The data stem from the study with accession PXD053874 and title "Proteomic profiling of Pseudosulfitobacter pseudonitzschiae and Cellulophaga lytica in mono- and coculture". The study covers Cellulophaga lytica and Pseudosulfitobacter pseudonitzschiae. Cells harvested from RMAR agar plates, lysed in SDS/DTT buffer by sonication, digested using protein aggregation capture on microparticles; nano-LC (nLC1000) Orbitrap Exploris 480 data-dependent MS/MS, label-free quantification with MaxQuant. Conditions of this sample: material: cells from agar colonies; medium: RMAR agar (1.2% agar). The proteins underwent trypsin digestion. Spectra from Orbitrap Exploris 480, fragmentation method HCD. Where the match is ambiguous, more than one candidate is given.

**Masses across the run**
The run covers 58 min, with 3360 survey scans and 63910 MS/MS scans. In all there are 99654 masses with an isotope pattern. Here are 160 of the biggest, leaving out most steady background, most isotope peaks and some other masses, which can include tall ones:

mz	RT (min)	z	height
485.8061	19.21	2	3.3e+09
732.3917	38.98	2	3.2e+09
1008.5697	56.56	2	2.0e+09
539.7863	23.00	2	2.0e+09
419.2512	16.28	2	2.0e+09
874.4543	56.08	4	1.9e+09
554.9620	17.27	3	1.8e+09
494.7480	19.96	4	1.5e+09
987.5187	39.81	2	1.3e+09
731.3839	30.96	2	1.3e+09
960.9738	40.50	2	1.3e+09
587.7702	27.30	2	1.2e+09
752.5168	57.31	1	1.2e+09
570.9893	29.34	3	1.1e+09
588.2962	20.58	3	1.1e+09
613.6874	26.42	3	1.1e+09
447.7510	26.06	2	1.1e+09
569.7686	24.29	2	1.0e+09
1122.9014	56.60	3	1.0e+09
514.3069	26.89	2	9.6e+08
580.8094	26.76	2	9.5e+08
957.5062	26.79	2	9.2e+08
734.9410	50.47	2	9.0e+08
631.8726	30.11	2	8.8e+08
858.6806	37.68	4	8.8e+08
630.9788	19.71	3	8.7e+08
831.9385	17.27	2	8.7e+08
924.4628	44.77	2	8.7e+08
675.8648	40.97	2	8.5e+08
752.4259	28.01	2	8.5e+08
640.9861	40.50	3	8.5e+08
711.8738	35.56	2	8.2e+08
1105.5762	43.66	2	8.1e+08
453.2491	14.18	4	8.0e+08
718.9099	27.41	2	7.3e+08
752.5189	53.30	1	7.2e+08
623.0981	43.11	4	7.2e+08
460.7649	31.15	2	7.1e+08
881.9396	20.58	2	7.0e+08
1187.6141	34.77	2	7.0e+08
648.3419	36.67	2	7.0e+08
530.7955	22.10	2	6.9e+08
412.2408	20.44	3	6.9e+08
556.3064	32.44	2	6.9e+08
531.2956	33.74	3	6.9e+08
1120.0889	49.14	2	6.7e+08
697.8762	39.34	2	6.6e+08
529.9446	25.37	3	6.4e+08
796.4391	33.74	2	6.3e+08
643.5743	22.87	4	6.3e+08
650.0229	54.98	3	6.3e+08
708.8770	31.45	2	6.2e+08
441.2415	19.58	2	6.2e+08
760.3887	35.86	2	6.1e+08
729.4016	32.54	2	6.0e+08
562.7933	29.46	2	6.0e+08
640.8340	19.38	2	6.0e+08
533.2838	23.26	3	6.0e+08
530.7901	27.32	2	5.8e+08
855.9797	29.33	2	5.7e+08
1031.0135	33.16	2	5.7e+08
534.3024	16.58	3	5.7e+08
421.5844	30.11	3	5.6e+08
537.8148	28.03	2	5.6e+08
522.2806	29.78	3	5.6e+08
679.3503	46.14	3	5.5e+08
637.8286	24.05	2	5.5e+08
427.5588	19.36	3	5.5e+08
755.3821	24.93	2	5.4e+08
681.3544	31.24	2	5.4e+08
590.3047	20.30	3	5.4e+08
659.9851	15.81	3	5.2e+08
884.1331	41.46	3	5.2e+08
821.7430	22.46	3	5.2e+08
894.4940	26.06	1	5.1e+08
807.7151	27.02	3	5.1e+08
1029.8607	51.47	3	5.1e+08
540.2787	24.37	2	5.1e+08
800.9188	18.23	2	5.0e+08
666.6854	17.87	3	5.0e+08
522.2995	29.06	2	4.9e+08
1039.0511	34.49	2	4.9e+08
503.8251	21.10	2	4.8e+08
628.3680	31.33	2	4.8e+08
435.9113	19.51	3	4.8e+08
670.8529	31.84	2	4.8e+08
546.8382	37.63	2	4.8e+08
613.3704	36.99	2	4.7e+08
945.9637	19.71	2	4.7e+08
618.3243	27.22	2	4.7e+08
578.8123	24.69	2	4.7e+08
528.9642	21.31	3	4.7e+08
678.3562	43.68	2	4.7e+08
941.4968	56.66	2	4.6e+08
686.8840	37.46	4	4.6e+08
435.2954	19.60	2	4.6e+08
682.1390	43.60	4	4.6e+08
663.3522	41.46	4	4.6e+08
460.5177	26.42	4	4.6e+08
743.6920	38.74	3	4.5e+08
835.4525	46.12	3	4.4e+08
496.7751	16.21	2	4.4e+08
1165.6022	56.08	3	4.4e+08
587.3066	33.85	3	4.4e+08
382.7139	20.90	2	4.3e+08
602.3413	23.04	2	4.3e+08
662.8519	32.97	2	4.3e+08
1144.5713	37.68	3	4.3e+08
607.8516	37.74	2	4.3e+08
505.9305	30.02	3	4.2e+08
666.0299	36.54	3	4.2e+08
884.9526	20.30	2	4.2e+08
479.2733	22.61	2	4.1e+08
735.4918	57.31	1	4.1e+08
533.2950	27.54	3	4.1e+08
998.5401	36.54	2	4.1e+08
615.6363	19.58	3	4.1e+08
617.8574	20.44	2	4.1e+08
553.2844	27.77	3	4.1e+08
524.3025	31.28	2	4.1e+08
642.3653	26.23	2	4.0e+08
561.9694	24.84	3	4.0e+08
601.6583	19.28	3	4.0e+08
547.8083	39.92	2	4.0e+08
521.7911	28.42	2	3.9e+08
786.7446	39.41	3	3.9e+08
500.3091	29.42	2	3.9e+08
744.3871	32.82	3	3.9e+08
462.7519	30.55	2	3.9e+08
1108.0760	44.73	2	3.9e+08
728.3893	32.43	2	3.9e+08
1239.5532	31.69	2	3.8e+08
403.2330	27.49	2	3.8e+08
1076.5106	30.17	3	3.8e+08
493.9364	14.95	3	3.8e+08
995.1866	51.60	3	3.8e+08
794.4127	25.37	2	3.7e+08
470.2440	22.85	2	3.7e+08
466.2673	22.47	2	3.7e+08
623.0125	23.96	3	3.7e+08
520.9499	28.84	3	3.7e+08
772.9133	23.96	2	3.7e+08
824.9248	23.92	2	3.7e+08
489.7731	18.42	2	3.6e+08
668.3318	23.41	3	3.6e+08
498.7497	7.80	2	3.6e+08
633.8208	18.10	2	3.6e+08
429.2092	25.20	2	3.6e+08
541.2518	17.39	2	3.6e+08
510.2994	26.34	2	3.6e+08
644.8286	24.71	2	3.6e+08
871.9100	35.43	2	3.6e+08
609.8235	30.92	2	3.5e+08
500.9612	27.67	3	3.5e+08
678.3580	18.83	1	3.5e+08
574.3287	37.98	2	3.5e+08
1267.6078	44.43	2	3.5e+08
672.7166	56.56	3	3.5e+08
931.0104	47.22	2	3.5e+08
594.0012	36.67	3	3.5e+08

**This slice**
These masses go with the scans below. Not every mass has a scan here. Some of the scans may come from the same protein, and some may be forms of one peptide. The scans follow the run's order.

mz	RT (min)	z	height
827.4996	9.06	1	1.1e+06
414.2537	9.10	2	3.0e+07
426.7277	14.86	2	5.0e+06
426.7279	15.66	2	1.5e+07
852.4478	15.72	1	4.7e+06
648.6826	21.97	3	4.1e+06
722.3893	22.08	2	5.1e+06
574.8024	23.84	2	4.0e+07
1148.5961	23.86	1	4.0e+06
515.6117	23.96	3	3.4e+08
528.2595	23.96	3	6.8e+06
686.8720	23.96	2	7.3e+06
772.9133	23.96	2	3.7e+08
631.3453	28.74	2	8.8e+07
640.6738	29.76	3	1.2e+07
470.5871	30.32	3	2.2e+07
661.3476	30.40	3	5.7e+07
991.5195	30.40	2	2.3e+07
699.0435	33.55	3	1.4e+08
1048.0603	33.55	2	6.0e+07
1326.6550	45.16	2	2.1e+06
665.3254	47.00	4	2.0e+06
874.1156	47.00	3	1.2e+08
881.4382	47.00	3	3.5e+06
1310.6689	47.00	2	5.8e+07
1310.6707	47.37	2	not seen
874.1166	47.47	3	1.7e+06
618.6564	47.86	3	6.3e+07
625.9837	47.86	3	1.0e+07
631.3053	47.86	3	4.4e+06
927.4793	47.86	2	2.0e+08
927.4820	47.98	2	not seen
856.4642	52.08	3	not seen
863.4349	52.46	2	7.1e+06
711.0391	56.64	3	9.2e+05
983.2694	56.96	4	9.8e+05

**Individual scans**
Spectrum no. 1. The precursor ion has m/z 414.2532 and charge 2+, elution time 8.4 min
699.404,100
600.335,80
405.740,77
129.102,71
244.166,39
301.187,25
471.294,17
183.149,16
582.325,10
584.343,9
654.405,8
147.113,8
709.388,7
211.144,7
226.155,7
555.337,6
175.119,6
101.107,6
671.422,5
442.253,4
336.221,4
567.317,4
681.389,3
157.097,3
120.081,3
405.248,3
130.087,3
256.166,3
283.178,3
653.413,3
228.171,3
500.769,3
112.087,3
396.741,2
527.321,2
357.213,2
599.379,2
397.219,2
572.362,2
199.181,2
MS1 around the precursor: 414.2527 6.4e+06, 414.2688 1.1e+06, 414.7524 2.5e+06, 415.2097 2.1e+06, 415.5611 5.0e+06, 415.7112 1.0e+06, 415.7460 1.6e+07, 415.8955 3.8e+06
Annotation:
y1 +K	147.113
y2 +P	244.166
y3 +G	301.187
y5 +GI	471.294
y6 +E	600.335
y7 +V	699.404
b2 +KV	228.171
b3 +E	357.213
b5 +GI	527.321
b6 +G	584.343
b7 +P	681.389
y1-H2O	129.102
y1-NH3	130.087
y2-H2O	226.155
y3-H2O	283.178
y6-H2O	582.325
b2-NH3	211.144
b6-NH3	567.317
a1	101.107
parent-H2O²⁺	405.248
parent-NH3²⁺	405.740
Best match: KVEGIGPK, very high, 99%

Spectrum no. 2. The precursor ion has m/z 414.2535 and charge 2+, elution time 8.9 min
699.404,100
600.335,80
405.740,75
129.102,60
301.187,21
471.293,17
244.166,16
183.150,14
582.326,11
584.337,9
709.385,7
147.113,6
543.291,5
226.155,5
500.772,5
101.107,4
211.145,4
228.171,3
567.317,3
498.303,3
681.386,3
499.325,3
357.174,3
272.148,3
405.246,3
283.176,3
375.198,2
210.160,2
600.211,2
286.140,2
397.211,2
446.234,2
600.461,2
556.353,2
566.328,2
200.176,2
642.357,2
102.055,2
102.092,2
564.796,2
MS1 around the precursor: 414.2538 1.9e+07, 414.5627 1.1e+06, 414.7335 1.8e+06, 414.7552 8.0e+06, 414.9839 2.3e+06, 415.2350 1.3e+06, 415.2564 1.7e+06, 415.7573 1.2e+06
Same precursor as scan 1. The peaks in common include scan 1's b2, b6, y1, y2, y3, y5, y6 and y7.
Annotation:
y1 +K	147.113
y2 +P	244.166
y3 +G	301.187
y5 +GI	471.293
y6 +E	600.335
y7 +V	699.404
b2 +KV	228.171
b6	584.337
y1-H2O	129.102
y2-H2O	226.155
y3-H2O	283.176
y6-H2O	582.326
b2-H2O	210.160
b2-NH3	211.145
b4-NH3	397.211
b6-H2O	566.328
b6-NH3	567.317
a1	101.107
a2	200.176
parent-H2O²⁺	405.246
parent-NH3²⁺	405.740
internal VEG	286.140
internal EGIG	357.174
imm E	102.055
Best match: KVEGIGPK, very high, 99%
Probable second peptide in the scan: RLLDEEKTKPAAER (4+, m/z 414.73): y3 375.198, y4 446.234, b4 498.303, y5 543.291

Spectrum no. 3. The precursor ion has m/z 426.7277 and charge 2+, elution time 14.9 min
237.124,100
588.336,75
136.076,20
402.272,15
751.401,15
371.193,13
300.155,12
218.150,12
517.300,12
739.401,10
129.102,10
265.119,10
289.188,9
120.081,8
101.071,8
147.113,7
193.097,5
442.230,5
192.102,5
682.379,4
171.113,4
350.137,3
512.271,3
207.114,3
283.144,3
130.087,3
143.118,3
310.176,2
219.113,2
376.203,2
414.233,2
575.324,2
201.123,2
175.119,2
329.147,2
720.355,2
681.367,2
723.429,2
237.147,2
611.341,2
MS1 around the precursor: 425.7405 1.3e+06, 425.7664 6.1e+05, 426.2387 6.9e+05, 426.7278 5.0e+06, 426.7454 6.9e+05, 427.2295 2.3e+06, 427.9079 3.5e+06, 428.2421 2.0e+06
Annotation:
y1 +K	147.113
y2 +A	218.150
y3 +A	289.188
y4 +L	402.272
y5 +D	517.300
y6 +A	588.336
y7 +Y	751.401
y7²⁺	376.203
b2 +TY	265.119
y1-H2O	129.102
y1-NH3	130.087
y2-NH3	201.123
a2	237.124
internal ADL	300.155
internal YAD	350.137
internal ADLA	371.193
imm Y	136.076
Best match: TYADLAAK, very high, 99%

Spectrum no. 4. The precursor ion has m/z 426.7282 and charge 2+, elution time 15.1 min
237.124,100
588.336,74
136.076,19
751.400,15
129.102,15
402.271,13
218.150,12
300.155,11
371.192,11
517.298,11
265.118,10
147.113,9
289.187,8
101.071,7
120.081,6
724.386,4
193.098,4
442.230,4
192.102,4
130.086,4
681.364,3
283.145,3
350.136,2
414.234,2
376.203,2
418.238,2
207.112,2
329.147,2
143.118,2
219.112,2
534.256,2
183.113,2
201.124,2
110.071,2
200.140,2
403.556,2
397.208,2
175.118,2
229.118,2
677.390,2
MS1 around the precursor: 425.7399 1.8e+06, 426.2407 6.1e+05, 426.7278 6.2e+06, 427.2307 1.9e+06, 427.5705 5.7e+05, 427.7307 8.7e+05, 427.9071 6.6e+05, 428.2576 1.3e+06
Same precursor as scan 3 and at about the same time. The peaks in common include that scan's y1, y2, y3, y4, y5, y6, y7 and y7²⁺.
Annotation:
y1 +K	147.113
y2 +A	218.150
y3 +A	289.187
y4 +L	402.271
y5 +D	517.298
y6 +A	588.336
y7 +Y	751.400
y7²⁺	376.203
b2 +TY	265.118
y1-H2O	129.102
y1-NH3	130.086
y2-H2O	200.140
y2-NH3	201.124
a2	237.124
internal DL	229.118
internal ADL	300.155
internal YAD	350.136
internal ADLA	371.192
imm Y	136.076
Best match: TYADLAAK, very high, 99%

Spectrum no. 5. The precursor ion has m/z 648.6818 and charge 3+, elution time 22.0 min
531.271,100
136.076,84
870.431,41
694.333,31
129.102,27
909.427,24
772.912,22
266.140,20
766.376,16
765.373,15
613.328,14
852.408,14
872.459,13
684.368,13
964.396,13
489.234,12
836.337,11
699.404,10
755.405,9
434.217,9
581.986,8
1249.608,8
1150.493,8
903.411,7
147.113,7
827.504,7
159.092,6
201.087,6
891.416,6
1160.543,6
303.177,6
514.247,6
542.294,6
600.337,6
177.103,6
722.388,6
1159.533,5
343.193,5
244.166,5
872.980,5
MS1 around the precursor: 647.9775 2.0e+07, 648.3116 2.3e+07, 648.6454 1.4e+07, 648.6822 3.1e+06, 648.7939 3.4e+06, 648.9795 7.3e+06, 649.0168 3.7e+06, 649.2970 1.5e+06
Against scan 2, the neutral mass is about 1116.53 Da heavier. Recurring here: that scan's y1, y2, y6 and y7.
Annotation:
y1 +K	147.113
y2 +P	244.166
y6	600.337
y7 +V	699.404
y8 +K	827.504
y14²⁺	722.388
y15²⁺ +T	772.912
y17³⁺ +AK	581.986
b2 +AE	201.087
b9	903.411
y1-H2O	129.102
Best match: AEAKTATDDLTKVEGIGPK, high, 90%
Probable second peptide in the scan: KVDAQAAADYGSAYPMGAR (3+, m/z 647.98): y3 303.177, y4 434.217, y5 531.271, b5 542.294, b6 613.328, b7 684.368, y6 694.333, b8 755.405, y7 765.373, y8 852.408, b9 870.431, y9 909.427

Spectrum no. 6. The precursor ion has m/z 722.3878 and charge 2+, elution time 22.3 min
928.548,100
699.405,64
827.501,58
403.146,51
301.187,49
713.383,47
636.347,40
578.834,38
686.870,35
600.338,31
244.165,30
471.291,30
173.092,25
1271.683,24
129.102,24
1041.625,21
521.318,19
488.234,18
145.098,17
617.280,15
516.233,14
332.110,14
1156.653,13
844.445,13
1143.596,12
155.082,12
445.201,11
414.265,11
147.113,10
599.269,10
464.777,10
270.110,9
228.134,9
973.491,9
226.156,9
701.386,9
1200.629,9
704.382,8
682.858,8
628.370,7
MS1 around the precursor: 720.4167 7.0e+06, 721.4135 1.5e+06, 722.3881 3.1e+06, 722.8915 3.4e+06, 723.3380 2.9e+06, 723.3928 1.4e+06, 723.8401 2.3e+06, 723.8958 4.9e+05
Relative to scan 5, the neutral mass is about 500.26 Da lighter. Recurring here: scan 5's y1, y2, y6, y7 and y8. Moved by the same mass: scan 5's b9 to 403.146 (b4 here).
Annotation:
y1 +K	147.113
y2 +P	244.165
y3 +G	301.187
y5 +GI	471.291
y6 +E	600.338
y7 +V	699.405
y8 +K	827.501
y9 +T	928.548
y9²⁺	464.777
y10 +L	1041.625
y10²⁺	521.318
y11 +D	1156.653
y11²⁺	578.834
y12 +D	1271.683
y12²⁺	636.347
y13²⁺ +T	686.870
b2 +AT	173.092
b4 +DD	403.146
b5 +L	516.233
b6 +T	617.280
b8 +KV	844.445
b9 +E	973.491
b11 +GI	1143.596
y1-H2O	129.102
y2-H2O	226.156
b2-H2O	155.082
b3-H2O	270.110
b6-H2O	599.269
a2	145.098
a5	488.234
parent-H2O²⁺	713.383
internal GIG	228.134
internal TDD	332.110
Best match: ATDDLTKVEGIGPK, very high, 99%

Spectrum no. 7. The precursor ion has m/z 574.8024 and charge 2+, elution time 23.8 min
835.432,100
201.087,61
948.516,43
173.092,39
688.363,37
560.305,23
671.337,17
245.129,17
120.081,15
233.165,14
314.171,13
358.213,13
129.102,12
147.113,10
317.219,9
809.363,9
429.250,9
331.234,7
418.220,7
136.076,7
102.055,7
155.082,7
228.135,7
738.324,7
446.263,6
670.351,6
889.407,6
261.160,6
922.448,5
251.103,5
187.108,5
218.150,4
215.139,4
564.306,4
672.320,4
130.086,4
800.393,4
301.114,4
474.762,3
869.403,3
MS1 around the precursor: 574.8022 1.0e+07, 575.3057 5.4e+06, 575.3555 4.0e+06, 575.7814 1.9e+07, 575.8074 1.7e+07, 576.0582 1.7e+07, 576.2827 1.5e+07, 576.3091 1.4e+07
Annotation:
y1 +K	147.113
y3 +GI	317.219
y4 +E	446.263
y5 +N	560.305
y6 +Q	688.363
y7 +F	835.432
y7²⁺	418.220
y8 +I	948.516
y8²⁺	474.762
b2 +AE	201.087
b3 +I	314.171
b8	889.407
y1-H2O	129.102
y1-NH3	130.086
y6-H2O	670.351
y6-NH3	671.337
a2	173.092
internal IF-CO	233.165
internal IF	261.160
internal NEG	301.114
imm E	102.055
imm F	120.081
Best match: AEIFQNEGIK, very high, 99%

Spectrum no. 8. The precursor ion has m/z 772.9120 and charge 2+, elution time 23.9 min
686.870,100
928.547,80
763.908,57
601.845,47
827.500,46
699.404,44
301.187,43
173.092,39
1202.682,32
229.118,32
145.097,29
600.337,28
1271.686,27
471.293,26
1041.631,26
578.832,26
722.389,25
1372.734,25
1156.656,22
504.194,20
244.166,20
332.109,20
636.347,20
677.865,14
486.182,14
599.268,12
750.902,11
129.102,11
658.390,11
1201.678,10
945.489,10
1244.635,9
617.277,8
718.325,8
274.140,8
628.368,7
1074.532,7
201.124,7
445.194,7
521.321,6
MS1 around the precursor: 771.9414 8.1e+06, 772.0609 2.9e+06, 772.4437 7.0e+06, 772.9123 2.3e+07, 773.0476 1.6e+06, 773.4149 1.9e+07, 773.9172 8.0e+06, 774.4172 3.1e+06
Relative to scan 6, the neutral mass is about 101.05 Da heavier. Shared peaks include scan 6's y9, y10, y10²⁺, y11, y11²⁺, y12, y12²⁺ and y13²⁺. Shifted by that mass: scan 6's b2 to 274.140 (b3 here), b4 to 504.194 (b5 here), b5 to 617.277 (b6 here), b6 to 718.325 (b7 here), b8 to 945.489 (b9 here).
Annotation:
y2 +PK	244.166
y3 +G	301.187
y5 +GI	471.293
y6 +E	600.337
y7 +V	699.404
y8 +K	827.500
y9 +T	928.547
y10 +L	1041.631
y10²⁺	521.321
y11 +D	1156.656
y11²⁺	578.832
y12 +D	1271.686
y12²⁺	636.347
y13 +T	1372.734
y13²⁺	686.870
y14²⁺ +A	722.389
b2 +TA	173.092
b3 +T	274.140
b5 +DD	504.194
b6 +L	617.277
b7 +T	718.325
b9 +KV	945.489
b10 +E	1074.532
b12 +GI	1244.635
y1-H2O	129.102
y13-H2O²⁺	677.865
b5-H2O	486.182
b6-H2O	599.268
a2	145.097
parent-H2O²⁺	763.908
internal DL-CO	201.124
internal DL	229.118
internal TDD	332.109
internal TDDL	445.194
Best match: TATDDLTKVEGIGPK, very high, 99%

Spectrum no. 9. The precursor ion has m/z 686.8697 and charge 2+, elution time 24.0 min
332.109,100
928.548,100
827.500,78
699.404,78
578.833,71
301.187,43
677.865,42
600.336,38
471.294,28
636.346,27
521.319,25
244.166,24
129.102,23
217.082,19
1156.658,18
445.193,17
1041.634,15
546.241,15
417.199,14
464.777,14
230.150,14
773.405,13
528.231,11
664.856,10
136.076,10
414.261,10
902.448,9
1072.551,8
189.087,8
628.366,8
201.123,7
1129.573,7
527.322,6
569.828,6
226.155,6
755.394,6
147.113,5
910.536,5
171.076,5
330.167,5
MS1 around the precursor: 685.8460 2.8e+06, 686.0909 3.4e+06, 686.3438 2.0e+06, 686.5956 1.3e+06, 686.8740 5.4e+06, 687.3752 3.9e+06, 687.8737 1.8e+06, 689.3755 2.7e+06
Against scan 6, this peptide measures about 71.04 Da lighter. The peaks in common include scan 6's y8, y9, y9²⁺, y10, y10²⁺, y11, y11²⁺ and y12²⁺. Shifted by that mass: scan 6's b4 to 332.109 (b3 here), b5 to 445.193 (b4 here), b6 to 546.241 (b5 here), b8 to 773.405 (b7 here), b9 to 902.448 (b8 here).
Annotation:
y1 +K	147.113
y2 +P	244.166
y3 +G	301.187
y5 +GI	471.294
y6 +E	600.336
y7 +V	699.404
y8 +K	827.500
y9 +T	928.548
y9²⁺	464.777
y10 +L	1041.634
y10²⁺	521.319
y11 +D	1156.658
y11²⁺	578.833
y12²⁺ +D	636.346
b2 +TD	217.082
b3 +D	332.109
b4 +L	445.193
b5 +T	546.241
b7 +KV	773.405
b8 +E	902.448
b10 +GI	1072.551
b11 +G	1129.573
y1-H2O	129.102
y2-H2O	226.155
y9-H2O	910.536
y11-H2O²⁺	569.828
b5-H2O	528.231
b7-H2O	755.394
a2	189.087
a4	417.199
parent-H2O²⁺	677.865
internal TK	230.150
internal DLT	330.167
Best match: TDDLTKVEGIGPK, very high, 99%

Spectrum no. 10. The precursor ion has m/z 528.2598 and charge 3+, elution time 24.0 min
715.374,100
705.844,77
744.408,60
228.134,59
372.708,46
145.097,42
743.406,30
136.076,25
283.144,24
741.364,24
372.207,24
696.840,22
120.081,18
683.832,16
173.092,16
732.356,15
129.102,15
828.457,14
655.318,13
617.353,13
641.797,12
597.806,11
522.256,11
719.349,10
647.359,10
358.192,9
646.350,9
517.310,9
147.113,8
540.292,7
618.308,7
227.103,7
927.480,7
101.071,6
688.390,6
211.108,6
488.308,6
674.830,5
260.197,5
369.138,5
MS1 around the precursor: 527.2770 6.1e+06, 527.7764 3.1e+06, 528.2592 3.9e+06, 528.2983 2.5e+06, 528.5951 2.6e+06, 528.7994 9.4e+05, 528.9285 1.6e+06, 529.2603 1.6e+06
Against scan 8, this peptide measures about 37.95 Da heavier. Shared peaks include scan 8's b2. Shifted by that mass, divided by the ion's charge: scan 8's y10²⁺ to 540.292, y11²⁺ to 597.806, y12²⁺ to 655.318, y13²⁺ to 705.844, y14²⁺ to 741.364.
Annotation:
y1 +K	147.113
y10²⁺	540.292
y11²⁺ +D	597.806
y12²⁺ +D	655.318
y13²⁺ +T	705.844
y14²⁺ +A	741.364
b2 +TA	173.092
b12²⁺	641.797
y1-H2O	129.102
y13-H2O²⁺	696.840
y14-H2O²⁺	732.356
b9-H2O	927.480
a2	145.097
parent-H2O³⁺	522.256
internal GIG	228.134
Best match: TATDDLTKVEGIGPK and a calcium ion in place of two protons (+37.947 Da), position not fixed by the fragments, high, 90%

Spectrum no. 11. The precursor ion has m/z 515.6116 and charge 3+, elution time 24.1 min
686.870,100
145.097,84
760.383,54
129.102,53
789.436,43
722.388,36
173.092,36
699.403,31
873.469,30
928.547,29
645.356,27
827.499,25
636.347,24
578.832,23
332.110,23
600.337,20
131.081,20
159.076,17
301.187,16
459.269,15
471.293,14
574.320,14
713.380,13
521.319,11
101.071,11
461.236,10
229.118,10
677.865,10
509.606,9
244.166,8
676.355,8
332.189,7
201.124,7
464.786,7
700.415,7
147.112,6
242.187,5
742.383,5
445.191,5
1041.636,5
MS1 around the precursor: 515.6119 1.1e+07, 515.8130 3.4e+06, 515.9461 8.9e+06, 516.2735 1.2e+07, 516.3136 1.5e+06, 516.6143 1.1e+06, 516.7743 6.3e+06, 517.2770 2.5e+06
Same neutral mass as scan 8, at another charge and at about the same time. The peaks in common include scan 8's y8, y9, y10, y10²⁺, y11²⁺, y12²⁺, y13²⁺ and y14²⁺.
Annotation:
y1 +K	147.112
y2 +P	244.166
y3 +G	301.187
y5 +GI	471.293
y6 +E	600.337
y7 +V	699.403
y8 +K	827.499
y9 +T	928.547
y10 +L	1041.636
y10²⁺	521.319
y11²⁺ +D	578.832
y12²⁺ +D	636.347
y13²⁺ +T	686.870
y14²⁺ +A	722.388
b2 +TA	173.092
y1-H2O	129.102
y13-H2O²⁺	677.865
y14-H2O²⁺	713.380
a2	145.097
parent-H2O³⁺	509.606
internal DL-CO	201.124
internal DL	229.118
internal TDD	332.110
internal TDDL	445.191
Best match: TATDDLTKVEGIGPK, very high, 99%

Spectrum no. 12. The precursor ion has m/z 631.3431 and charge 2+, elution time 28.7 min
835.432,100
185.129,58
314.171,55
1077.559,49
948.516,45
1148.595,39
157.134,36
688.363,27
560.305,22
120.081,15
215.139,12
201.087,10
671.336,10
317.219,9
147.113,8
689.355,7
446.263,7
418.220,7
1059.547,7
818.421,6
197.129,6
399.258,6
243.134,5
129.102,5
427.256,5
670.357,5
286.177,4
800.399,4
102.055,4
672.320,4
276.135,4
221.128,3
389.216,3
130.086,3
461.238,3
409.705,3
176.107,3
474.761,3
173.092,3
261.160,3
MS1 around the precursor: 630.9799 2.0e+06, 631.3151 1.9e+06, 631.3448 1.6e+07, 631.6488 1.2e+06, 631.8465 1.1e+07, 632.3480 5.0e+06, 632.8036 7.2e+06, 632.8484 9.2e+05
Relative to scan 7, the neutral mass is about 113.08 Da heavier. The peaks in common include that scan's y3, y4, y5, y6, y7, y7²⁺, y8 and y8²⁺. Shifted by that mass: that scan's b2 to 314.171 (b3 here), b3 to 427.256 (b4 here).
Annotation:
y1 +K	147.113
y3 +GI	317.219
y4 +E	446.263
y5 +N	560.305
y6 +Q	688.363
y7 +F	835.432
y7²⁺	418.220
y8 +I	948.516
y8²⁺	474.761
y9 +E	1077.559
y10 +A	1148.595
b2 +IA	185.129
b3 +E	314.171
b4 +I	427.256
y1-H2O	129.102
y1-NH3	130.086
y6-H2O	670.357
y6-NH3	671.336
y7-NH3²⁺	409.705
y9-H2O	1059.547
a2	157.134
a3	286.177
a4	399.258
internal AE-CO	173.092
internal AE	201.087
internal EI-CO	215.139
internal EI	243.134
internal IF	261.160
internal FQ	276.135
internal IFQ	389.216
internal AEIF	461.238
imm E	102.055
imm F	120.081
Best match: IAEIFQNEGIK, very high, 99%

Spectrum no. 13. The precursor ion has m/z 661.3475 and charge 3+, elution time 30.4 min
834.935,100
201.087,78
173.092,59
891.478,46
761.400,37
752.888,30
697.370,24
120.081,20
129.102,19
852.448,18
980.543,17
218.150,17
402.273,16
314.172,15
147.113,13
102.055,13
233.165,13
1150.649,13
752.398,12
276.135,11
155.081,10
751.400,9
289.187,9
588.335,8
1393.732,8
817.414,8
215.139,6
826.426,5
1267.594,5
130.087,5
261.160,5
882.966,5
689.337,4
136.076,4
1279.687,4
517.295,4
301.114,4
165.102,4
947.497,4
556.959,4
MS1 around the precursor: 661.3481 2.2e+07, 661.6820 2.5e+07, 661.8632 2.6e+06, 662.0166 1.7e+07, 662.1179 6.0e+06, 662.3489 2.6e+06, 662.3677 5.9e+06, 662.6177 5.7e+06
Relative to scan 7, the neutral mass is about 833.43 Da heavier. Shared peaks include that scan's b2, b3 and y1. Shifted by that mass, divided by the ion's charge: that scan's y3 to 1150.649 (y11 here), y4 to 1279.687 (y12 here), y5 to 1393.732 (y13 here), y7²⁺ to 834.935 (y15²⁺ here), y8²⁺ to 891.478 (y16²⁺ here).
Annotation:
y1 +K	147.113
y2 +A	218.150
y3 +A	289.187
y4 +L	402.273
y5 +D	517.295
y6 +A	588.335
y7 +Y	751.400
y8 +T	852.448
y9 +K	980.543
y11 +GI	1150.649
y12 +E	1279.687
y13 +N	1393.732
y13²⁺	697.370
y14²⁺ +Q	761.400
y15²⁺ +F	834.935
y15³⁺	556.959
y16²⁺ +I	891.478
b2 +AE	201.087
b3 +I	314.172
y1-H2O	129.102
y1-NH3	130.087
y14-H2O²⁺	752.398
y14-NH3²⁺	752.888
y15-NH3²⁺	826.426
y16-NH3²⁺	882.966
b12-NH3²⁺	689.337
a2	173.092
internal IF-CO	233.165
internal IF	261.160
internal FQ	276.135
internal NEG	301.114
imm E	102.055
imm F	120.081
imm Y	136.076
Best match: AEIFQNEGIKTYADLAAK, very high, 99%

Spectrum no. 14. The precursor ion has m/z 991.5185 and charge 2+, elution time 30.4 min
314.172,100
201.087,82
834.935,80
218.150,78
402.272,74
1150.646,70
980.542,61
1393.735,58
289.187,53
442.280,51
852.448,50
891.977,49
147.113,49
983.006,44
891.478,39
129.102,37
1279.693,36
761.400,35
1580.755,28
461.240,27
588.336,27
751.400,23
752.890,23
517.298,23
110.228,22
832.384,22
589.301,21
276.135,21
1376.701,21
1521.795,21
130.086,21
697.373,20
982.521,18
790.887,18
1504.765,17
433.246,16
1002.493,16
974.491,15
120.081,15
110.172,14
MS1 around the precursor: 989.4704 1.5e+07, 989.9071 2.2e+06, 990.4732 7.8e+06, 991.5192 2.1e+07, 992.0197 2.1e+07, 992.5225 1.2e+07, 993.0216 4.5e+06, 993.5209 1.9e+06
Same neutral mass as scan 13, at another charge and at about the same time. The peaks in common include scan 13's y9, y11, y12, y13, y13²⁺, y14²⁺, y15²⁺ and y16²⁺.
Annotation:
y1 +K	147.113
y2 +A	218.150
y3 +A	289.187
y4 +L	402.272
y5 +D	517.298
y6 +A	588.336
y7 +Y	751.400
y8 +T	852.448
y9 +K	980.542
y11 +GI	1150.646
y12 +E	1279.693
y13 +N	1393.735
y13²⁺	697.373
y14 +Q	1521.795
y14²⁺	761.400
y15²⁺ +F	834.935
y16²⁺ +I	891.478
b2 +AE	201.087
b3 +I	314.172
b4 +F	461.240
b5 +Q	589.301
b7 +NE	832.384
b9 +GI	1002.493
b14	1580.755
b14²⁺	790.887
y1-H2O	129.102
y1-NH3	130.086
y14-NH3	1504.765
y14-NH3²⁺	752.890
a4	433.246
a9	974.491
parent-H2O²⁺	982.521
parent-NH3²⁺	983.006
internal FQ	276.135
imm F	120.081
y16²⁺+i	891.977
Best match: AEIFQNEGIKTYADLAAK, very high, 99%

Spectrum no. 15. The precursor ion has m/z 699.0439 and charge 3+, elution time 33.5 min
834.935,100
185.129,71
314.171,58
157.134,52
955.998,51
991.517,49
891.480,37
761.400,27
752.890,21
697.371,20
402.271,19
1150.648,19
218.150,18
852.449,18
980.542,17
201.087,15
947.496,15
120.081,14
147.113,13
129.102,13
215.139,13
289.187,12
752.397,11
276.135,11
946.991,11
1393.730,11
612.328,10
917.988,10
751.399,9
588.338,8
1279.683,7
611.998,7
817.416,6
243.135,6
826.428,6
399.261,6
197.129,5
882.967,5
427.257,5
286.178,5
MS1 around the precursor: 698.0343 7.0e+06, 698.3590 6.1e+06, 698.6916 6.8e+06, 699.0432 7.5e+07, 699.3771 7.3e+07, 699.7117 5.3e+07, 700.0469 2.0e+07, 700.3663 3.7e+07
Relative to scan 14, this peptide measures about 113.09 Da heavier. Recurring here: scan 14's y9, y11, y12, y13, y13²⁺, y14²⁺, y15²⁺ and y16²⁺. Moved by the same mass: scan 14's b2 to 314.171 (b3 here), b3 to 427.257 (b4 here).
Annotation:
y1 +K	147.113
y2 +A	218.150
y3 +A	289.187
y4 +L	402.271
y6 +AD	588.338
y7 +Y	751.399
y8 +T	852.449
y9 +K	980.542
y11 +GI	1150.648
y12 +E	1279.683
y13 +N	1393.730
y13²⁺	697.371
y14²⁺ +Q	761.400
y15²⁺ +F	834.935
y16²⁺ +I	891.480
y17²⁺ +E	955.998
y18²⁺ +A	991.517
b2 +IA	185.129
b3 +E	314.171
b4 +I	427.257
y1-H2O	129.102
y14-H2O²⁺	752.397
y14-NH3²⁺	752.890
y15-NH3²⁺	826.428
y16-NH3²⁺	882.967
y17-H2O²⁺	946.991
a2	157.134
a3	286.178
a4	399.261
internal AE	201.087
internal EI-CO	215.139
internal EI	243.135
internal FQ	276.135
imm F	120.081
y17-H2O²⁺+i	947.496
Best match: IAEIFQNEGIKTYADLAAK, very high, 99%

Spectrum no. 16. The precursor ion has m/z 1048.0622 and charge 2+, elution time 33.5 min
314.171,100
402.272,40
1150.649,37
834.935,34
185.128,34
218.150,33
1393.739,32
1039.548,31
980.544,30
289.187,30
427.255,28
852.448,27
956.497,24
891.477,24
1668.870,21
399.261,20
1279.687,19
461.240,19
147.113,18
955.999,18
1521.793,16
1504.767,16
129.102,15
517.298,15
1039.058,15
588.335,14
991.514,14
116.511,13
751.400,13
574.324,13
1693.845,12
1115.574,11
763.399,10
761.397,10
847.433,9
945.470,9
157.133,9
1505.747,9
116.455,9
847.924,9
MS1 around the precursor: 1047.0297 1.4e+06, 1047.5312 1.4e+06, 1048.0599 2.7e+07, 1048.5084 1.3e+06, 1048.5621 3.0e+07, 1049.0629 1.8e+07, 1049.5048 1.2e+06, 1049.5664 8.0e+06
The same neutral mass as scan 15, in a different charge state and at about the same time. The peaks in common include scan 15's y11, y12, y13, y14²⁺, y15²⁺, y16²⁺, y17²⁺ and y18²⁺.
Annotation:
y1 +K	147.113
y2 +A	218.150
y3 +A	289.187
y4 +L	402.272
y5 +D	517.298
y6 +A	588.335
y7 +Y	751.400
y8 +T	852.448
y9 +K	980.544
y11 +GI	1150.649
y12 +E	1279.687
y13 +N	1393.739
y14 +Q	1521.793
y14²⁺	761.397
y15 +F	1668.870
y15²⁺	834.935
y16²⁺ +I	891.477
y17²⁺ +E	955.999
y18²⁺ +A	991.514
b2 +IA	185.128
b3 +E	314.171
b4 +I	427.255
b5 +F	574.324
b8 +QNE	945.470
b10 +GI	1115.574
b15	1693.845
b15²⁺	847.433
y1-H2O	129.102
y14-NH3	1504.767
a2	157.133
a4	399.261
parent-H2O²⁺	1039.058
parent-NH3²⁺	1039.548
internal AEIF	461.240
y17²⁺+i	956.497
Best match: IAEIFQNEGIKTYADLAAK, very high, 99%

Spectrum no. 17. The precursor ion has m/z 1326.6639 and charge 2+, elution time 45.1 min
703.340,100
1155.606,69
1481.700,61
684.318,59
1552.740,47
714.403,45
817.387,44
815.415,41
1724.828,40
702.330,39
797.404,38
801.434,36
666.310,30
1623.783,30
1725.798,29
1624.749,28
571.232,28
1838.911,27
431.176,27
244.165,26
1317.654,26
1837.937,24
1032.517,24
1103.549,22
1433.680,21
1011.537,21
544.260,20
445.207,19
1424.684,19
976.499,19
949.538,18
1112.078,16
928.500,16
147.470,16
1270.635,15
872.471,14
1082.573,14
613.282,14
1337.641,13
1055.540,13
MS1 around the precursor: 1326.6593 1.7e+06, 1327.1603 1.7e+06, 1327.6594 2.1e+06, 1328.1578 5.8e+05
Annotation:
y2 +PK	244.165
y6	703.340
y7 +N	817.387
y9 +SK	1032.517
y10 +A	1103.549
y12 +SF	1337.641
y13 +S	1424.684
y14 +G	1481.700
y15 +A	1552.740
y16 +A	1623.783
y17 +T	1724.828
y18 +L	1837.937
b4	431.176
b5 +L	544.260
b7 +SA	702.330
b8 +I	815.415
b9 +L	928.500
y3-NH3	445.207
b6-H2O	613.282
b7-H2O	684.318
b8-H2O	797.404
b11-H2O	1082.573
parent-H2O²⁺	1317.654
Best match: SVEDLSAILTAAGSSFASKNPGSW[+31.9898]PK, high, 90%

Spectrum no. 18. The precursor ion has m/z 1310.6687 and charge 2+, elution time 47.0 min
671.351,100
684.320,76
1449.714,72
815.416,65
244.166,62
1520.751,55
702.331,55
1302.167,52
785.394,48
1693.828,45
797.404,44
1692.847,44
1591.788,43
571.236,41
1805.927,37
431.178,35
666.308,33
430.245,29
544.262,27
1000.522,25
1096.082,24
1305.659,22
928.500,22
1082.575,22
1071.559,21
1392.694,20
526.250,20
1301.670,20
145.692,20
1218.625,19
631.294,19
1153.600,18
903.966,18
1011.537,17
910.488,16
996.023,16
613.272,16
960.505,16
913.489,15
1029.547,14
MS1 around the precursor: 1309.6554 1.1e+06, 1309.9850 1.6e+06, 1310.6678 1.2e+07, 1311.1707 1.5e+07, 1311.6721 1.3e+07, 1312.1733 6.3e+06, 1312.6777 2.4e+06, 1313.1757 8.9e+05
Against scan 17, this peptide measures about 31.99 Da lighter. Shared peaks include scan 17's b4, b5, b7, b8, b9 and y2. Shifted by that mass: that scan's y6 to 671.351, y7 to 785.394, y9 to 1000.522, y10 to 1071.559, y12 to 1305.659.
Annotation:
y2 +PK	244.166
y3 +W	430.245
y6 +PGS	671.351
y7 +N	785.394
y8 +K	913.489
y9 +S	1000.522
y10 +A	1071.559
y11 +F	1218.625
y12 +S	1305.659
y13 +S	1392.694
y14 +G	1449.714
y15 +A	1520.751
y16 +A	1591.788
y17 +T	1692.847
y18 +L	1805.927
b4	431.178
b5 +L	544.262
b6 +S	631.294
b7 +A	702.331
b8 +I	815.416
b9 +L	928.500
b10 +T	1029.547
b5-H2O	526.250
b7-H2O	684.320
b8-H2O	797.404
b9-H2O	910.488
b10-H2O	1011.537
b11-H2O	1082.575
parent-H2O²⁺	1301.670
parent-H2O²⁺+i	1302.167
Best match: SVEDLSAILTAAGSSFASKNPGSWPK, very high, 99%

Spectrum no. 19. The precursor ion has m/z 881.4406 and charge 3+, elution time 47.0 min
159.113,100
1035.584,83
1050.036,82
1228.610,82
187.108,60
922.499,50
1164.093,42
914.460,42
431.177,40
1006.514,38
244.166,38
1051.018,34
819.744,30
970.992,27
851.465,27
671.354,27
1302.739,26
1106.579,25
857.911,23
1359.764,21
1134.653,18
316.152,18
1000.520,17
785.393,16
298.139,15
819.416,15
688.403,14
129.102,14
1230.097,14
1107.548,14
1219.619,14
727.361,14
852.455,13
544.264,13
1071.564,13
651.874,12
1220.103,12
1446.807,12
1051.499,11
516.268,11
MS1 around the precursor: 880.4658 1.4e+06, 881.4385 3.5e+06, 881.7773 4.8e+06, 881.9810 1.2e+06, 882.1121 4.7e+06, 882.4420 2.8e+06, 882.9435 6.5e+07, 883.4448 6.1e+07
Annotation: no ion series assigned
Best match: no peptide assigned

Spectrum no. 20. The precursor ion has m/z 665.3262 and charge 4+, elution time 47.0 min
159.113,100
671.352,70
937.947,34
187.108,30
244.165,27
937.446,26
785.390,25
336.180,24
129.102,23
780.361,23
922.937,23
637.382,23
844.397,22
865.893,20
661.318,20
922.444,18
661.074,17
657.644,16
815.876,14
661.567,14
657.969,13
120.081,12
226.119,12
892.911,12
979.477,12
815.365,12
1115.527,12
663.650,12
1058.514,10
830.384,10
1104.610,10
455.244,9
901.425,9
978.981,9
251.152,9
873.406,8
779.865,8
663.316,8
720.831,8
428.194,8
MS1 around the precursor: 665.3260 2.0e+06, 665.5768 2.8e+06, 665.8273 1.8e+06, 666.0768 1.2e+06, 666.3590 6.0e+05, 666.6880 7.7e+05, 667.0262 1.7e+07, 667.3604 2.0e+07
Annotation: no ion series assigned
Best match: unassigned

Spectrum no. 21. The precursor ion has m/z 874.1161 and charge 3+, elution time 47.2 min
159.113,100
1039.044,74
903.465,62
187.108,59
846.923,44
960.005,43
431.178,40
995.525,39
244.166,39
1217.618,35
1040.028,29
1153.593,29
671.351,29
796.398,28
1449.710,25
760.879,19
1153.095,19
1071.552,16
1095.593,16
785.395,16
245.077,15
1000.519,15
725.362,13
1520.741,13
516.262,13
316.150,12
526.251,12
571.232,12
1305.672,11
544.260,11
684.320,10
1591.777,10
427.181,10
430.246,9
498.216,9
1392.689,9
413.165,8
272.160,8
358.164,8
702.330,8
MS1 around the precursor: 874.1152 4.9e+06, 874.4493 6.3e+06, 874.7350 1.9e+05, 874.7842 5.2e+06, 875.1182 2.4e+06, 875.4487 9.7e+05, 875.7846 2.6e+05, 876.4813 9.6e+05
Same neutral mass as scan 18, at another charge and at about the same time. The peaks in common include that scan's y7, y9, y10, y12, y13, y14, y15 and y16.
Annotation:
y2 +PK	244.166
y3 +W	430.246
y6 +PGS	671.351
y7 +N	785.395
y9 +SK	1000.519
y10 +A	1071.552
y12 +SF	1305.672
y13 +S	1392.689
y14 +G	1449.710
y14²⁺	725.362
y15 +A	1520.741
y15²⁺	760.879
y16 +A	1591.777
y16²⁺	796.398
y17²⁺ +T	846.923
y18²⁺ +L	903.465
y19²⁺ +I	960.005
y20²⁺ +A	995.525
y21²⁺ +S	1039.044
y22²⁺ +L	1095.593
y23²⁺ +D	1153.095
y24²⁺ +E	1217.618
b2 +SV	187.108
b3 +E	316.150
b4 +D	431.178
b5 +L	544.260
b7 +SA	702.330
b4-H2O	413.165
b5-H2O	526.251
b7-H2O	684.320
a2	159.113
internal ED	245.077
internal LSA	272.160
internal EDL	358.164
y23²⁺+i	1153.593
Best match: SVEDLSAILTAAGSSFASKNPGSWPK, very high, 99%

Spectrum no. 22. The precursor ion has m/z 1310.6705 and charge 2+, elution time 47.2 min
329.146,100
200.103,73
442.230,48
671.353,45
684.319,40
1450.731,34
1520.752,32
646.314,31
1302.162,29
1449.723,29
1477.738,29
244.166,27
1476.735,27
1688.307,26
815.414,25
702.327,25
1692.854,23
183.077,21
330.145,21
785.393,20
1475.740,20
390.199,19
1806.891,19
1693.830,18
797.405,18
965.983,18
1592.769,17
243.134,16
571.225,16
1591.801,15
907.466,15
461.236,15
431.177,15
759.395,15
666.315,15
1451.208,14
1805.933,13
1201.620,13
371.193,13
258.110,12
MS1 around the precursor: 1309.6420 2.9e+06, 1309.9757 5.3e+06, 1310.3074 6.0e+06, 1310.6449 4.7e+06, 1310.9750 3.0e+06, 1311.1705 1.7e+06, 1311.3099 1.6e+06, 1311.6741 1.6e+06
The same neutral mass as scan 21, in a different charge state and at about the same time. The peaks in common include that scan's b4, b7, y2, y6, y7, y14, y15 and y16.
Annotation:
y2 +PK	244.166
y6	671.353
y7 +N	785.393
y14	1449.723
y15 +A	1520.752
y16 +A	1591.801
y17 +T	1692.854
y18 +L	1805.933
b4	431.177
b7 +LSA	702.327
b8 +I	815.414
y11-NH3	1201.620
b7-H2O	684.319
b8-H2O	797.405
parent-NH3²⁺	1302.162
y14+i	1450.731
Best match: SVEDLSAILTAAGSSFASKNPGSWPK, high, 90%
Probable second peptide in the scan: AQELLSSTAQLEFWETYPKNDPNVMQFINAANEK (3+, m/z 1309.64): b2 200.103, b3 329.146, y3 390.199, b4 442.230, y4 461.236, y6 646.314, y13 1475.740

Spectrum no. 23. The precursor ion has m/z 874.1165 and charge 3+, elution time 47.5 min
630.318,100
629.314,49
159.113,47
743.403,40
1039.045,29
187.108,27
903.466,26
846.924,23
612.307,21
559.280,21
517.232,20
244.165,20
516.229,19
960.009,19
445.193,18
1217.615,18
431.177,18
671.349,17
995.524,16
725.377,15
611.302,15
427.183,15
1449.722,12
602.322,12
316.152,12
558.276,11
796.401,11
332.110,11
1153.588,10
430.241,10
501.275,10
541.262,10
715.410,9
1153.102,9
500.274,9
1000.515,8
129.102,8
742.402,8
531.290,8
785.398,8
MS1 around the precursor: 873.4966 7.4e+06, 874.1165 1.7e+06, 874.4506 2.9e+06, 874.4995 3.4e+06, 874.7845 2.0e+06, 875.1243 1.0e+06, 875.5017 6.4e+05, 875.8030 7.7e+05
The same precursor as scan 21 and at about the same time. The peaks in common include that scan's y16²⁺, y17²⁺, y18²⁺, y19²⁺, y20²⁺, y21²⁺, y23²⁺ and y24²⁺.
Annotation:
y2 +PK	244.165
y3 +W	430.241
y6 +PGS	671.349
y7 +N	785.398
y9 +SK	1000.515
y14	1449.722
y16²⁺ +AA	796.401
y17²⁺ +T	846.924
y18²⁺ +L	903.466
y19²⁺ +I	960.009
y20²⁺ +A	995.524
y21²⁺ +S	1039.045
y23²⁺ +DL	1153.102
y24²⁺ +E	1217.615
b2 +SV	187.108
b3 +E	316.152
b4 +D	431.177
y1-H2O	129.102
a2	159.113
internal EDLS	445.193
Best match: SVEDLSAILTAAGSSFASKNPGSWPK, very high, 99%

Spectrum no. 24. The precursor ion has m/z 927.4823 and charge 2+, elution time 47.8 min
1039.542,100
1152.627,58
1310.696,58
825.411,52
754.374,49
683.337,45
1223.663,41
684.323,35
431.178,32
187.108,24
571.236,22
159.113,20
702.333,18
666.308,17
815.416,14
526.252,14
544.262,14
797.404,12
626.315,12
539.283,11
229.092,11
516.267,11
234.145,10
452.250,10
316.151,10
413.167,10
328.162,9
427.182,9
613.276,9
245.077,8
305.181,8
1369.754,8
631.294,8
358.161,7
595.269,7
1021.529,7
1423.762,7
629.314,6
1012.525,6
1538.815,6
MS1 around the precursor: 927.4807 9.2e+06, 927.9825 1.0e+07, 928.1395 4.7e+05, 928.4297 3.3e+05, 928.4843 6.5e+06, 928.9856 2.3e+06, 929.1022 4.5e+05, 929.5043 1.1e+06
Compared with scan 18, this peptide measures about 766.37 Da lighter. Recurring here: scan 18's b4, b5, b6, b7 and b8. Moved by the same mass: that scan's y9 to 234.145 (y2 here), y10 to 305.181 (y3 here), y11 to 452.250 (y4 here), y12 to 539.283 (y5 here), y13 to 626.315 (y6 here).
Annotation:
y2 +SK	234.145
y3 +A	305.181
y4 +F	452.250
y5 +S	539.283
y6 +S	626.315
y7 +G	683.337
y8 +A	754.374
y9 +A	825.411
y11 +LT	1039.542
y12 +I	1152.627
y13 +A	1223.663
y14 +S	1310.696
y16 +DL	1538.815
b2 +SV	187.108
b3 +E	316.151
b4 +D	431.178
b5 +L	544.262
b6 +S	631.294
b7 +A	702.333
b8 +I	815.416
y7-NH3	666.308
y11-H2O	1021.529
b4-H2O	413.167
b5-H2O	526.252
b7-H2O	684.323
b8-H2O	797.404
a2	159.113
a5	516.267
internal ED	245.077
internal EDL	358.161
Best match: SVEDLSAILTAAGSSFASK, very high, 99%

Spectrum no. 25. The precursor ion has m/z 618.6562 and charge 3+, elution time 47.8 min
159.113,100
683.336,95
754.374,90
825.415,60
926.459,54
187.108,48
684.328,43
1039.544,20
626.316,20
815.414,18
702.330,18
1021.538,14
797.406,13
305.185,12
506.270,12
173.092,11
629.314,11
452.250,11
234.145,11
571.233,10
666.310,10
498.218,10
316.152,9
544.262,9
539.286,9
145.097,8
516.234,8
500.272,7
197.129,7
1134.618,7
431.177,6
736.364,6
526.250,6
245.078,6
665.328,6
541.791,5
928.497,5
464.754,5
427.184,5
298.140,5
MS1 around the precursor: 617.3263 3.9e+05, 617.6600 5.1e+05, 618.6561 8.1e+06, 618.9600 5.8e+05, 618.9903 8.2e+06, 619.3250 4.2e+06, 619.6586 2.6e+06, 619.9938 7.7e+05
Same neutral mass as scan 24, at another charge and at about the same time. The peaks in common include scan 24's y3, y4, y5, y6, y7, y8, y9 and y11.
Annotation:
y2 +SK	234.145
y3 +A	305.185
y4 +F	452.250
y5 +S	539.286
y6 +S	626.316
y7 +G	683.336
y8 +A	754.374
y9 +A	825.415
y10 +T	926.459
y11 +L	1039.544
b2 +SV	187.108
b3 +E	316.152
b4 +D	431.177
b5 +L	544.262
b7 +SA	702.330
b8 +I	815.414
b9 +L	928.497
y7-H2O	665.328
y7-NH3	666.310
y8-H2O	736.364
y11-H2O	1021.538
y12-H2O	1134.618
b3-H2O	298.140
b5-H2O	526.250
b8-H2O	797.406
a2	159.113
internal TA-CO	145.097
internal TA	173.092
internal ED	245.078
Best match: SVEDLSAILTAAGSSFASK, very high, 99%

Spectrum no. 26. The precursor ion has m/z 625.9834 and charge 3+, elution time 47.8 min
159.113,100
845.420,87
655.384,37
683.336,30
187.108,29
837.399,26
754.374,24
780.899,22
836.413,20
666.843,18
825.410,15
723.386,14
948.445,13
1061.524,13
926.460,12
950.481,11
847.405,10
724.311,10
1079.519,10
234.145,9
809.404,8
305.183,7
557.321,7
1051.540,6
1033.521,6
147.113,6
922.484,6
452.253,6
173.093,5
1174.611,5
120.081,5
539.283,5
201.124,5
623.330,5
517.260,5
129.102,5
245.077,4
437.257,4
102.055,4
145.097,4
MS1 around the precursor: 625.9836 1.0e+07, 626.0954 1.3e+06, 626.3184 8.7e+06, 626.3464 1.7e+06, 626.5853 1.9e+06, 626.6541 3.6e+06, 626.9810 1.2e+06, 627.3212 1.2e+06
Annotation: no ion series assigned
Best match: no peptide assigned

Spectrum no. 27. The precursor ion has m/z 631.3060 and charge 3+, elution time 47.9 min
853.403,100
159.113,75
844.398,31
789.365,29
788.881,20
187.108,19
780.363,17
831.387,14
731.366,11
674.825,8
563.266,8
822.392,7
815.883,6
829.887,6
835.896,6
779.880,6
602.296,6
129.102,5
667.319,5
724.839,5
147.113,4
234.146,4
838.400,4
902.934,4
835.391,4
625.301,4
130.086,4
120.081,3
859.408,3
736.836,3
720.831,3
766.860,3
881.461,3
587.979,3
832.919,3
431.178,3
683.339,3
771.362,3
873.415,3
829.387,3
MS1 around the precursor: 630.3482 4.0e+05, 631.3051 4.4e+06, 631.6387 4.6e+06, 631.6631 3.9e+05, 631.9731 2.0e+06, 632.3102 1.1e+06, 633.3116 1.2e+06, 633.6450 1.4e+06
Annotation: no ion series assigned
Best match: not identified

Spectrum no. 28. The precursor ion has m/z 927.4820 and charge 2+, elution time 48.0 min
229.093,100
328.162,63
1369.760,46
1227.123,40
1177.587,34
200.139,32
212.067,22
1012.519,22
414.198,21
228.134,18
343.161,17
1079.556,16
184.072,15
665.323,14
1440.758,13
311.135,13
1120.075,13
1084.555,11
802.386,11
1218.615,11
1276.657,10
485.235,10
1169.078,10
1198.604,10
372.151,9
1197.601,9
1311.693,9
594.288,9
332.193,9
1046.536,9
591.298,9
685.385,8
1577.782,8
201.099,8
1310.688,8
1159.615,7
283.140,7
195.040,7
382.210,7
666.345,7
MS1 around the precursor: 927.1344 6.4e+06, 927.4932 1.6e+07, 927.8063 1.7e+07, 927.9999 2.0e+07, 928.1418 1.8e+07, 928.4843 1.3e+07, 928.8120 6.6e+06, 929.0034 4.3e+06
Annotation:
y14	1310.688
y7-H2O	665.323
y14+i	1311.693
Best match: SVEDLSAILTAAGSSFASK, low, 60% / KRVIDLM[+15.9949]TESGFNAEK, very low, 15%
Probable second peptide in the scan: NIDAAPLLENVLSLDEK (2+, m/z 927.50): b2 228.134, b3 343.161, b4 414.198, b5 485.235, y5 591.298, y9 1046.536, y10 1159.615, y12 1369.760

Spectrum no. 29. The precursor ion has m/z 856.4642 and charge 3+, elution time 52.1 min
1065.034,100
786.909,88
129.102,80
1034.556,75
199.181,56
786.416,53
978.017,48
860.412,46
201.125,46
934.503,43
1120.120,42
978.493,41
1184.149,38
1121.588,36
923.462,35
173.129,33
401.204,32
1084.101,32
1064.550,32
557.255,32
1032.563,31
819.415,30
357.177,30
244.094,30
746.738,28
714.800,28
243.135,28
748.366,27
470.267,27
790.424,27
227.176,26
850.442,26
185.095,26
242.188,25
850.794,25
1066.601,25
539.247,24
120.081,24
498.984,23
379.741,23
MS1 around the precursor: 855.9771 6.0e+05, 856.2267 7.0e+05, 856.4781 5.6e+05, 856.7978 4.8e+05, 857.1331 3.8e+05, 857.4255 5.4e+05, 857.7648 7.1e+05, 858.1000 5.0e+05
Annotation:
y17²⁺	934.503
y18²⁺ +S	978.017
y19²⁺ +L	1034.556
y20²⁺ +V	1084.101
y22²⁺ +EA	1184.149
b2 +SI	201.125
b4 +EA	401.204
y1-H2O	129.102
a2	173.129
parent-NH3³⁺	850.794
internal GLAD	357.177
Best match: SIEAVLSHVSEAIIEGLADRKSDK, low, 60%

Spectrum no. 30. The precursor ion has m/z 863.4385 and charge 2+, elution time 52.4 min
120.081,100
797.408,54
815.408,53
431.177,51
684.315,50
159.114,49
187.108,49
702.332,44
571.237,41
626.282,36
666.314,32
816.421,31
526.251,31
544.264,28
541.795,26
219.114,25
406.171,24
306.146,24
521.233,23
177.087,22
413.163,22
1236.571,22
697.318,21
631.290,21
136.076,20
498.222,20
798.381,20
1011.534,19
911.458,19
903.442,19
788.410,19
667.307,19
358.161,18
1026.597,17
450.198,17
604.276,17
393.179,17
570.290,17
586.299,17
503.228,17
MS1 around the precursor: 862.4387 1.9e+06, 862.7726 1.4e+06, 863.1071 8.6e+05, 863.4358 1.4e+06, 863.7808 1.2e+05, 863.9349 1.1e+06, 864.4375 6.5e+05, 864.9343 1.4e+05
Against scan 25, this peptide measures about 128.08 Da lighter. Recurring here: scan 25's b2, b4, b5, b7 and b8. Shifted by that mass: that scan's y6 to 498.222 (y5 here), y8 to 626.282 (y7 here), y9 to 697.318 (y8 here), y11 to 911.458 (y10 here).
Annotation:
y2 +AS	177.087
y5 +SSF	498.222
y7 +AG	626.282
y8 +A	697.318
y10 +LT	911.458
b2 +SV	187.108
b4 +ED	431.177
b5 +L	544.264
b6 +S	631.290
b7 +A	702.332
b8 +I	815.408
y3-H2O	306.146
y4-H2O	393.179
b4-H2O	413.163
b5-H2O	526.251
b7-H2O	684.315
b8-H2O	797.408
b10-H2O	1011.534
a2	159.114
internal FA	219.114
internal EDL	358.161
imm F	120.081
Best match: SVEDLSAILTAAGSSFAS, high, 90%

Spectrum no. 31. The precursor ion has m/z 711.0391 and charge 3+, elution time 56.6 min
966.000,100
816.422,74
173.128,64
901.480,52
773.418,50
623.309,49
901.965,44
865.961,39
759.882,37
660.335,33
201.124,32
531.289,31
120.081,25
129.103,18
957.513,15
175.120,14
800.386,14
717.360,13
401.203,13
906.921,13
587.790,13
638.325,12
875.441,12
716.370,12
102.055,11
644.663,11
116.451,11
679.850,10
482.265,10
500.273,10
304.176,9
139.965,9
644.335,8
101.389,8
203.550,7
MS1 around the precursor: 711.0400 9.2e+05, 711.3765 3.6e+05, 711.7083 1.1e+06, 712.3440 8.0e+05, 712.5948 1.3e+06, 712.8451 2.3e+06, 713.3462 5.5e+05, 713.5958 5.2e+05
Annotation:
y1 +R	175.120
y5	531.289
y6 +E	660.335
y7 +I	773.418
y13²⁺	716.370
y14²⁺ +S	759.882
y15²⁺ +L	816.422
y16²⁺ +V	865.961
y17²⁺ +A	901.480
y18²⁺ +E	966.000
y18³⁺	644.335
b2 +SI	201.124
b4 +EA	401.203
b5 +V	500.273
b11²⁺	587.790
b12²⁺ +A	623.309
b13²⁺ +I	679.850
b5-H2O	482.265
a2	173.128
imm E	102.055
Best match: SIEAVLSHVSEAIIEGLADR + a sodium ion in place of a proton (+21.982 Da) (site open), high, 90%

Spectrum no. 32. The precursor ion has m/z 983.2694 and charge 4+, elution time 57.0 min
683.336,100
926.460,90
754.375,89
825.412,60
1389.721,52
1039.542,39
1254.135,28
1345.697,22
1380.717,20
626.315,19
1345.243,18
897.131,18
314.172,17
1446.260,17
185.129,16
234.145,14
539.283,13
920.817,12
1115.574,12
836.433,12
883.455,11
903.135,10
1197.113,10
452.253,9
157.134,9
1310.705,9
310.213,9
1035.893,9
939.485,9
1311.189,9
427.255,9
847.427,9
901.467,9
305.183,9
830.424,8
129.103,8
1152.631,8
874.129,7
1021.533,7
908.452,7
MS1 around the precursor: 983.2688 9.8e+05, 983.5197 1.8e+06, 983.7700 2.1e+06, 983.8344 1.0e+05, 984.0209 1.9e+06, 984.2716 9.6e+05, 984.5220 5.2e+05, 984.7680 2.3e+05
Relative to scan 15, this peptide measures about 1834.94 Da heavier. Shared peaks include that scan's b2, b3 and b4.
Annotation:
y2 +SK	234.145
y3 +A	305.183
y4 +F	452.253
y5 +S	539.283
y6 +S	626.315
y7 +G	683.336
y8 +A	754.375
y9 +A	825.412
y10 +T	926.460
y11 +L	1039.542
y12 +I	1152.631
y14 +SA	1310.705
b2 +IA	185.129
b3 +E	314.172
b4 +I	427.255
b10	1115.574
b15²⁺	847.427
b17²⁺ +LA	939.485
b23²⁺	1254.135
b23³⁺	836.433
b24³⁺ +L	874.129
b25³⁺ +S	903.135
b26²⁺ +A	1389.721
b27²⁺ +I	1446.260
b29³⁺ +LT	1035.893
y1-H2O	129.103
y10-H2O	908.452
y11-H2O	1021.533
b25-NH3²⁺	1345.697
b26-H2O²⁺	1380.717
a2	157.134
Best match: IAEIFQNEGIKTYADLAAKSVEDLSAILTAAGSSFASK, very high, 99%

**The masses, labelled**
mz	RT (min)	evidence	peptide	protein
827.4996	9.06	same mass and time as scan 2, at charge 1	KVEGIGPK	rpsB
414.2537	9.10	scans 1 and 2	KVEGIGPK	rpsB
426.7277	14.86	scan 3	TYADLAAK	rpsB
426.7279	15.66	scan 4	TYADLAAK	rpsB
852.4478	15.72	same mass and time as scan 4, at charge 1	TYADLAAK	rpsB
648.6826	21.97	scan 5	AEAKTATDDLTKVEGIGPK	rpsB
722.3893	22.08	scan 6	ATDDLTKVEGIGPK	rpsB
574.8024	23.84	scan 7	AEIFQNEGIK	rpsB
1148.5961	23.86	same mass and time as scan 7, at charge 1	AEIFQNEGIK	rpsB
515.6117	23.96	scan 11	TATDDLTKVEGIGPK	rpsB
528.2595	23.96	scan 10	TATDDLTKVEGIGPK + a calcium ion in place of two protons (+37.947 Da) (site open)	rpsB
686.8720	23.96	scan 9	TDDLTKVEGIGPK	rpsB
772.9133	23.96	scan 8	TATDDLTKVEGIGPK	rpsB
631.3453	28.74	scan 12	IAEIFQNEGIK	rpsB
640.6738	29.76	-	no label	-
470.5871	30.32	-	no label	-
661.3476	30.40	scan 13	AEIFQNEGIKTYADLAAK	rpsB
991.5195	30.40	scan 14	AEIFQNEGIKTYADLAAK	rpsB
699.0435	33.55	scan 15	IAEIFQNEGIKTYADLAAK	rpsB
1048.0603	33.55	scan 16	IAEIFQNEGIKTYADLAAK	rpsB
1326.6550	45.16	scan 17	SVEDLSAILTAAGSSFASKNPGSW[+31.9898]PK	rpsB
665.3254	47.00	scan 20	no label	-
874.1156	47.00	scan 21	SVEDLSAILTAAGSSFASKNPGSWPK	rpsB
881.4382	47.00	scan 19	no label	-
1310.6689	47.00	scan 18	SVEDLSAILTAAGSSFASKNPGSWPK	rpsB
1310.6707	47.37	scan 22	SVEDLSAILTAAGSSFASKNPGSWPK	rpsB
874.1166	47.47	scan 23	SVEDLSAILTAAGSSFASKNPGSWPK	rpsB
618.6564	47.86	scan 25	SVEDLSAILTAAGSSFASK	rpsB
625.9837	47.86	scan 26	no label	-
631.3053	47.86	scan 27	no label	-
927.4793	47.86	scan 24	SVEDLSAILTAAGSSFASK	rpsB
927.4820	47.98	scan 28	SVEDLSAILTAAGSSFASK (uncertain)	rpsB, if the peptide is right
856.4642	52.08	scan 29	SIEAVLSHVSEAIIEGLADRKSDK (uncertain)	rpsB, if the peptide is right
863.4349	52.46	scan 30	SVEDLSAILTAAGSSFAS	rpsB
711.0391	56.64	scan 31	SIEAVLSHVSEAIIEGLADR + a sodium ion in place of a proton (+21.982 Da) (site open)	rpsB
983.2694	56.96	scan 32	IAEIFQNEGIKTYADLAAKSVEDLSAILTAAGSSFASK	rpsB

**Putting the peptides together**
- Scans 1, 2, 3, 4, 5, 6, 7, 8, 9, 10, 11, 12, 13, 14, 15, 16, 17, 18, 21, 22, 23, 24, 25, 30, 31 and 32: 15 peptides of Small ribosomal subunit protein uS2 (rpsB, F0RC28). These scans cover residues 210-229 and 252-315 of its 340 residues. Scans 28 and 29 may belong here too.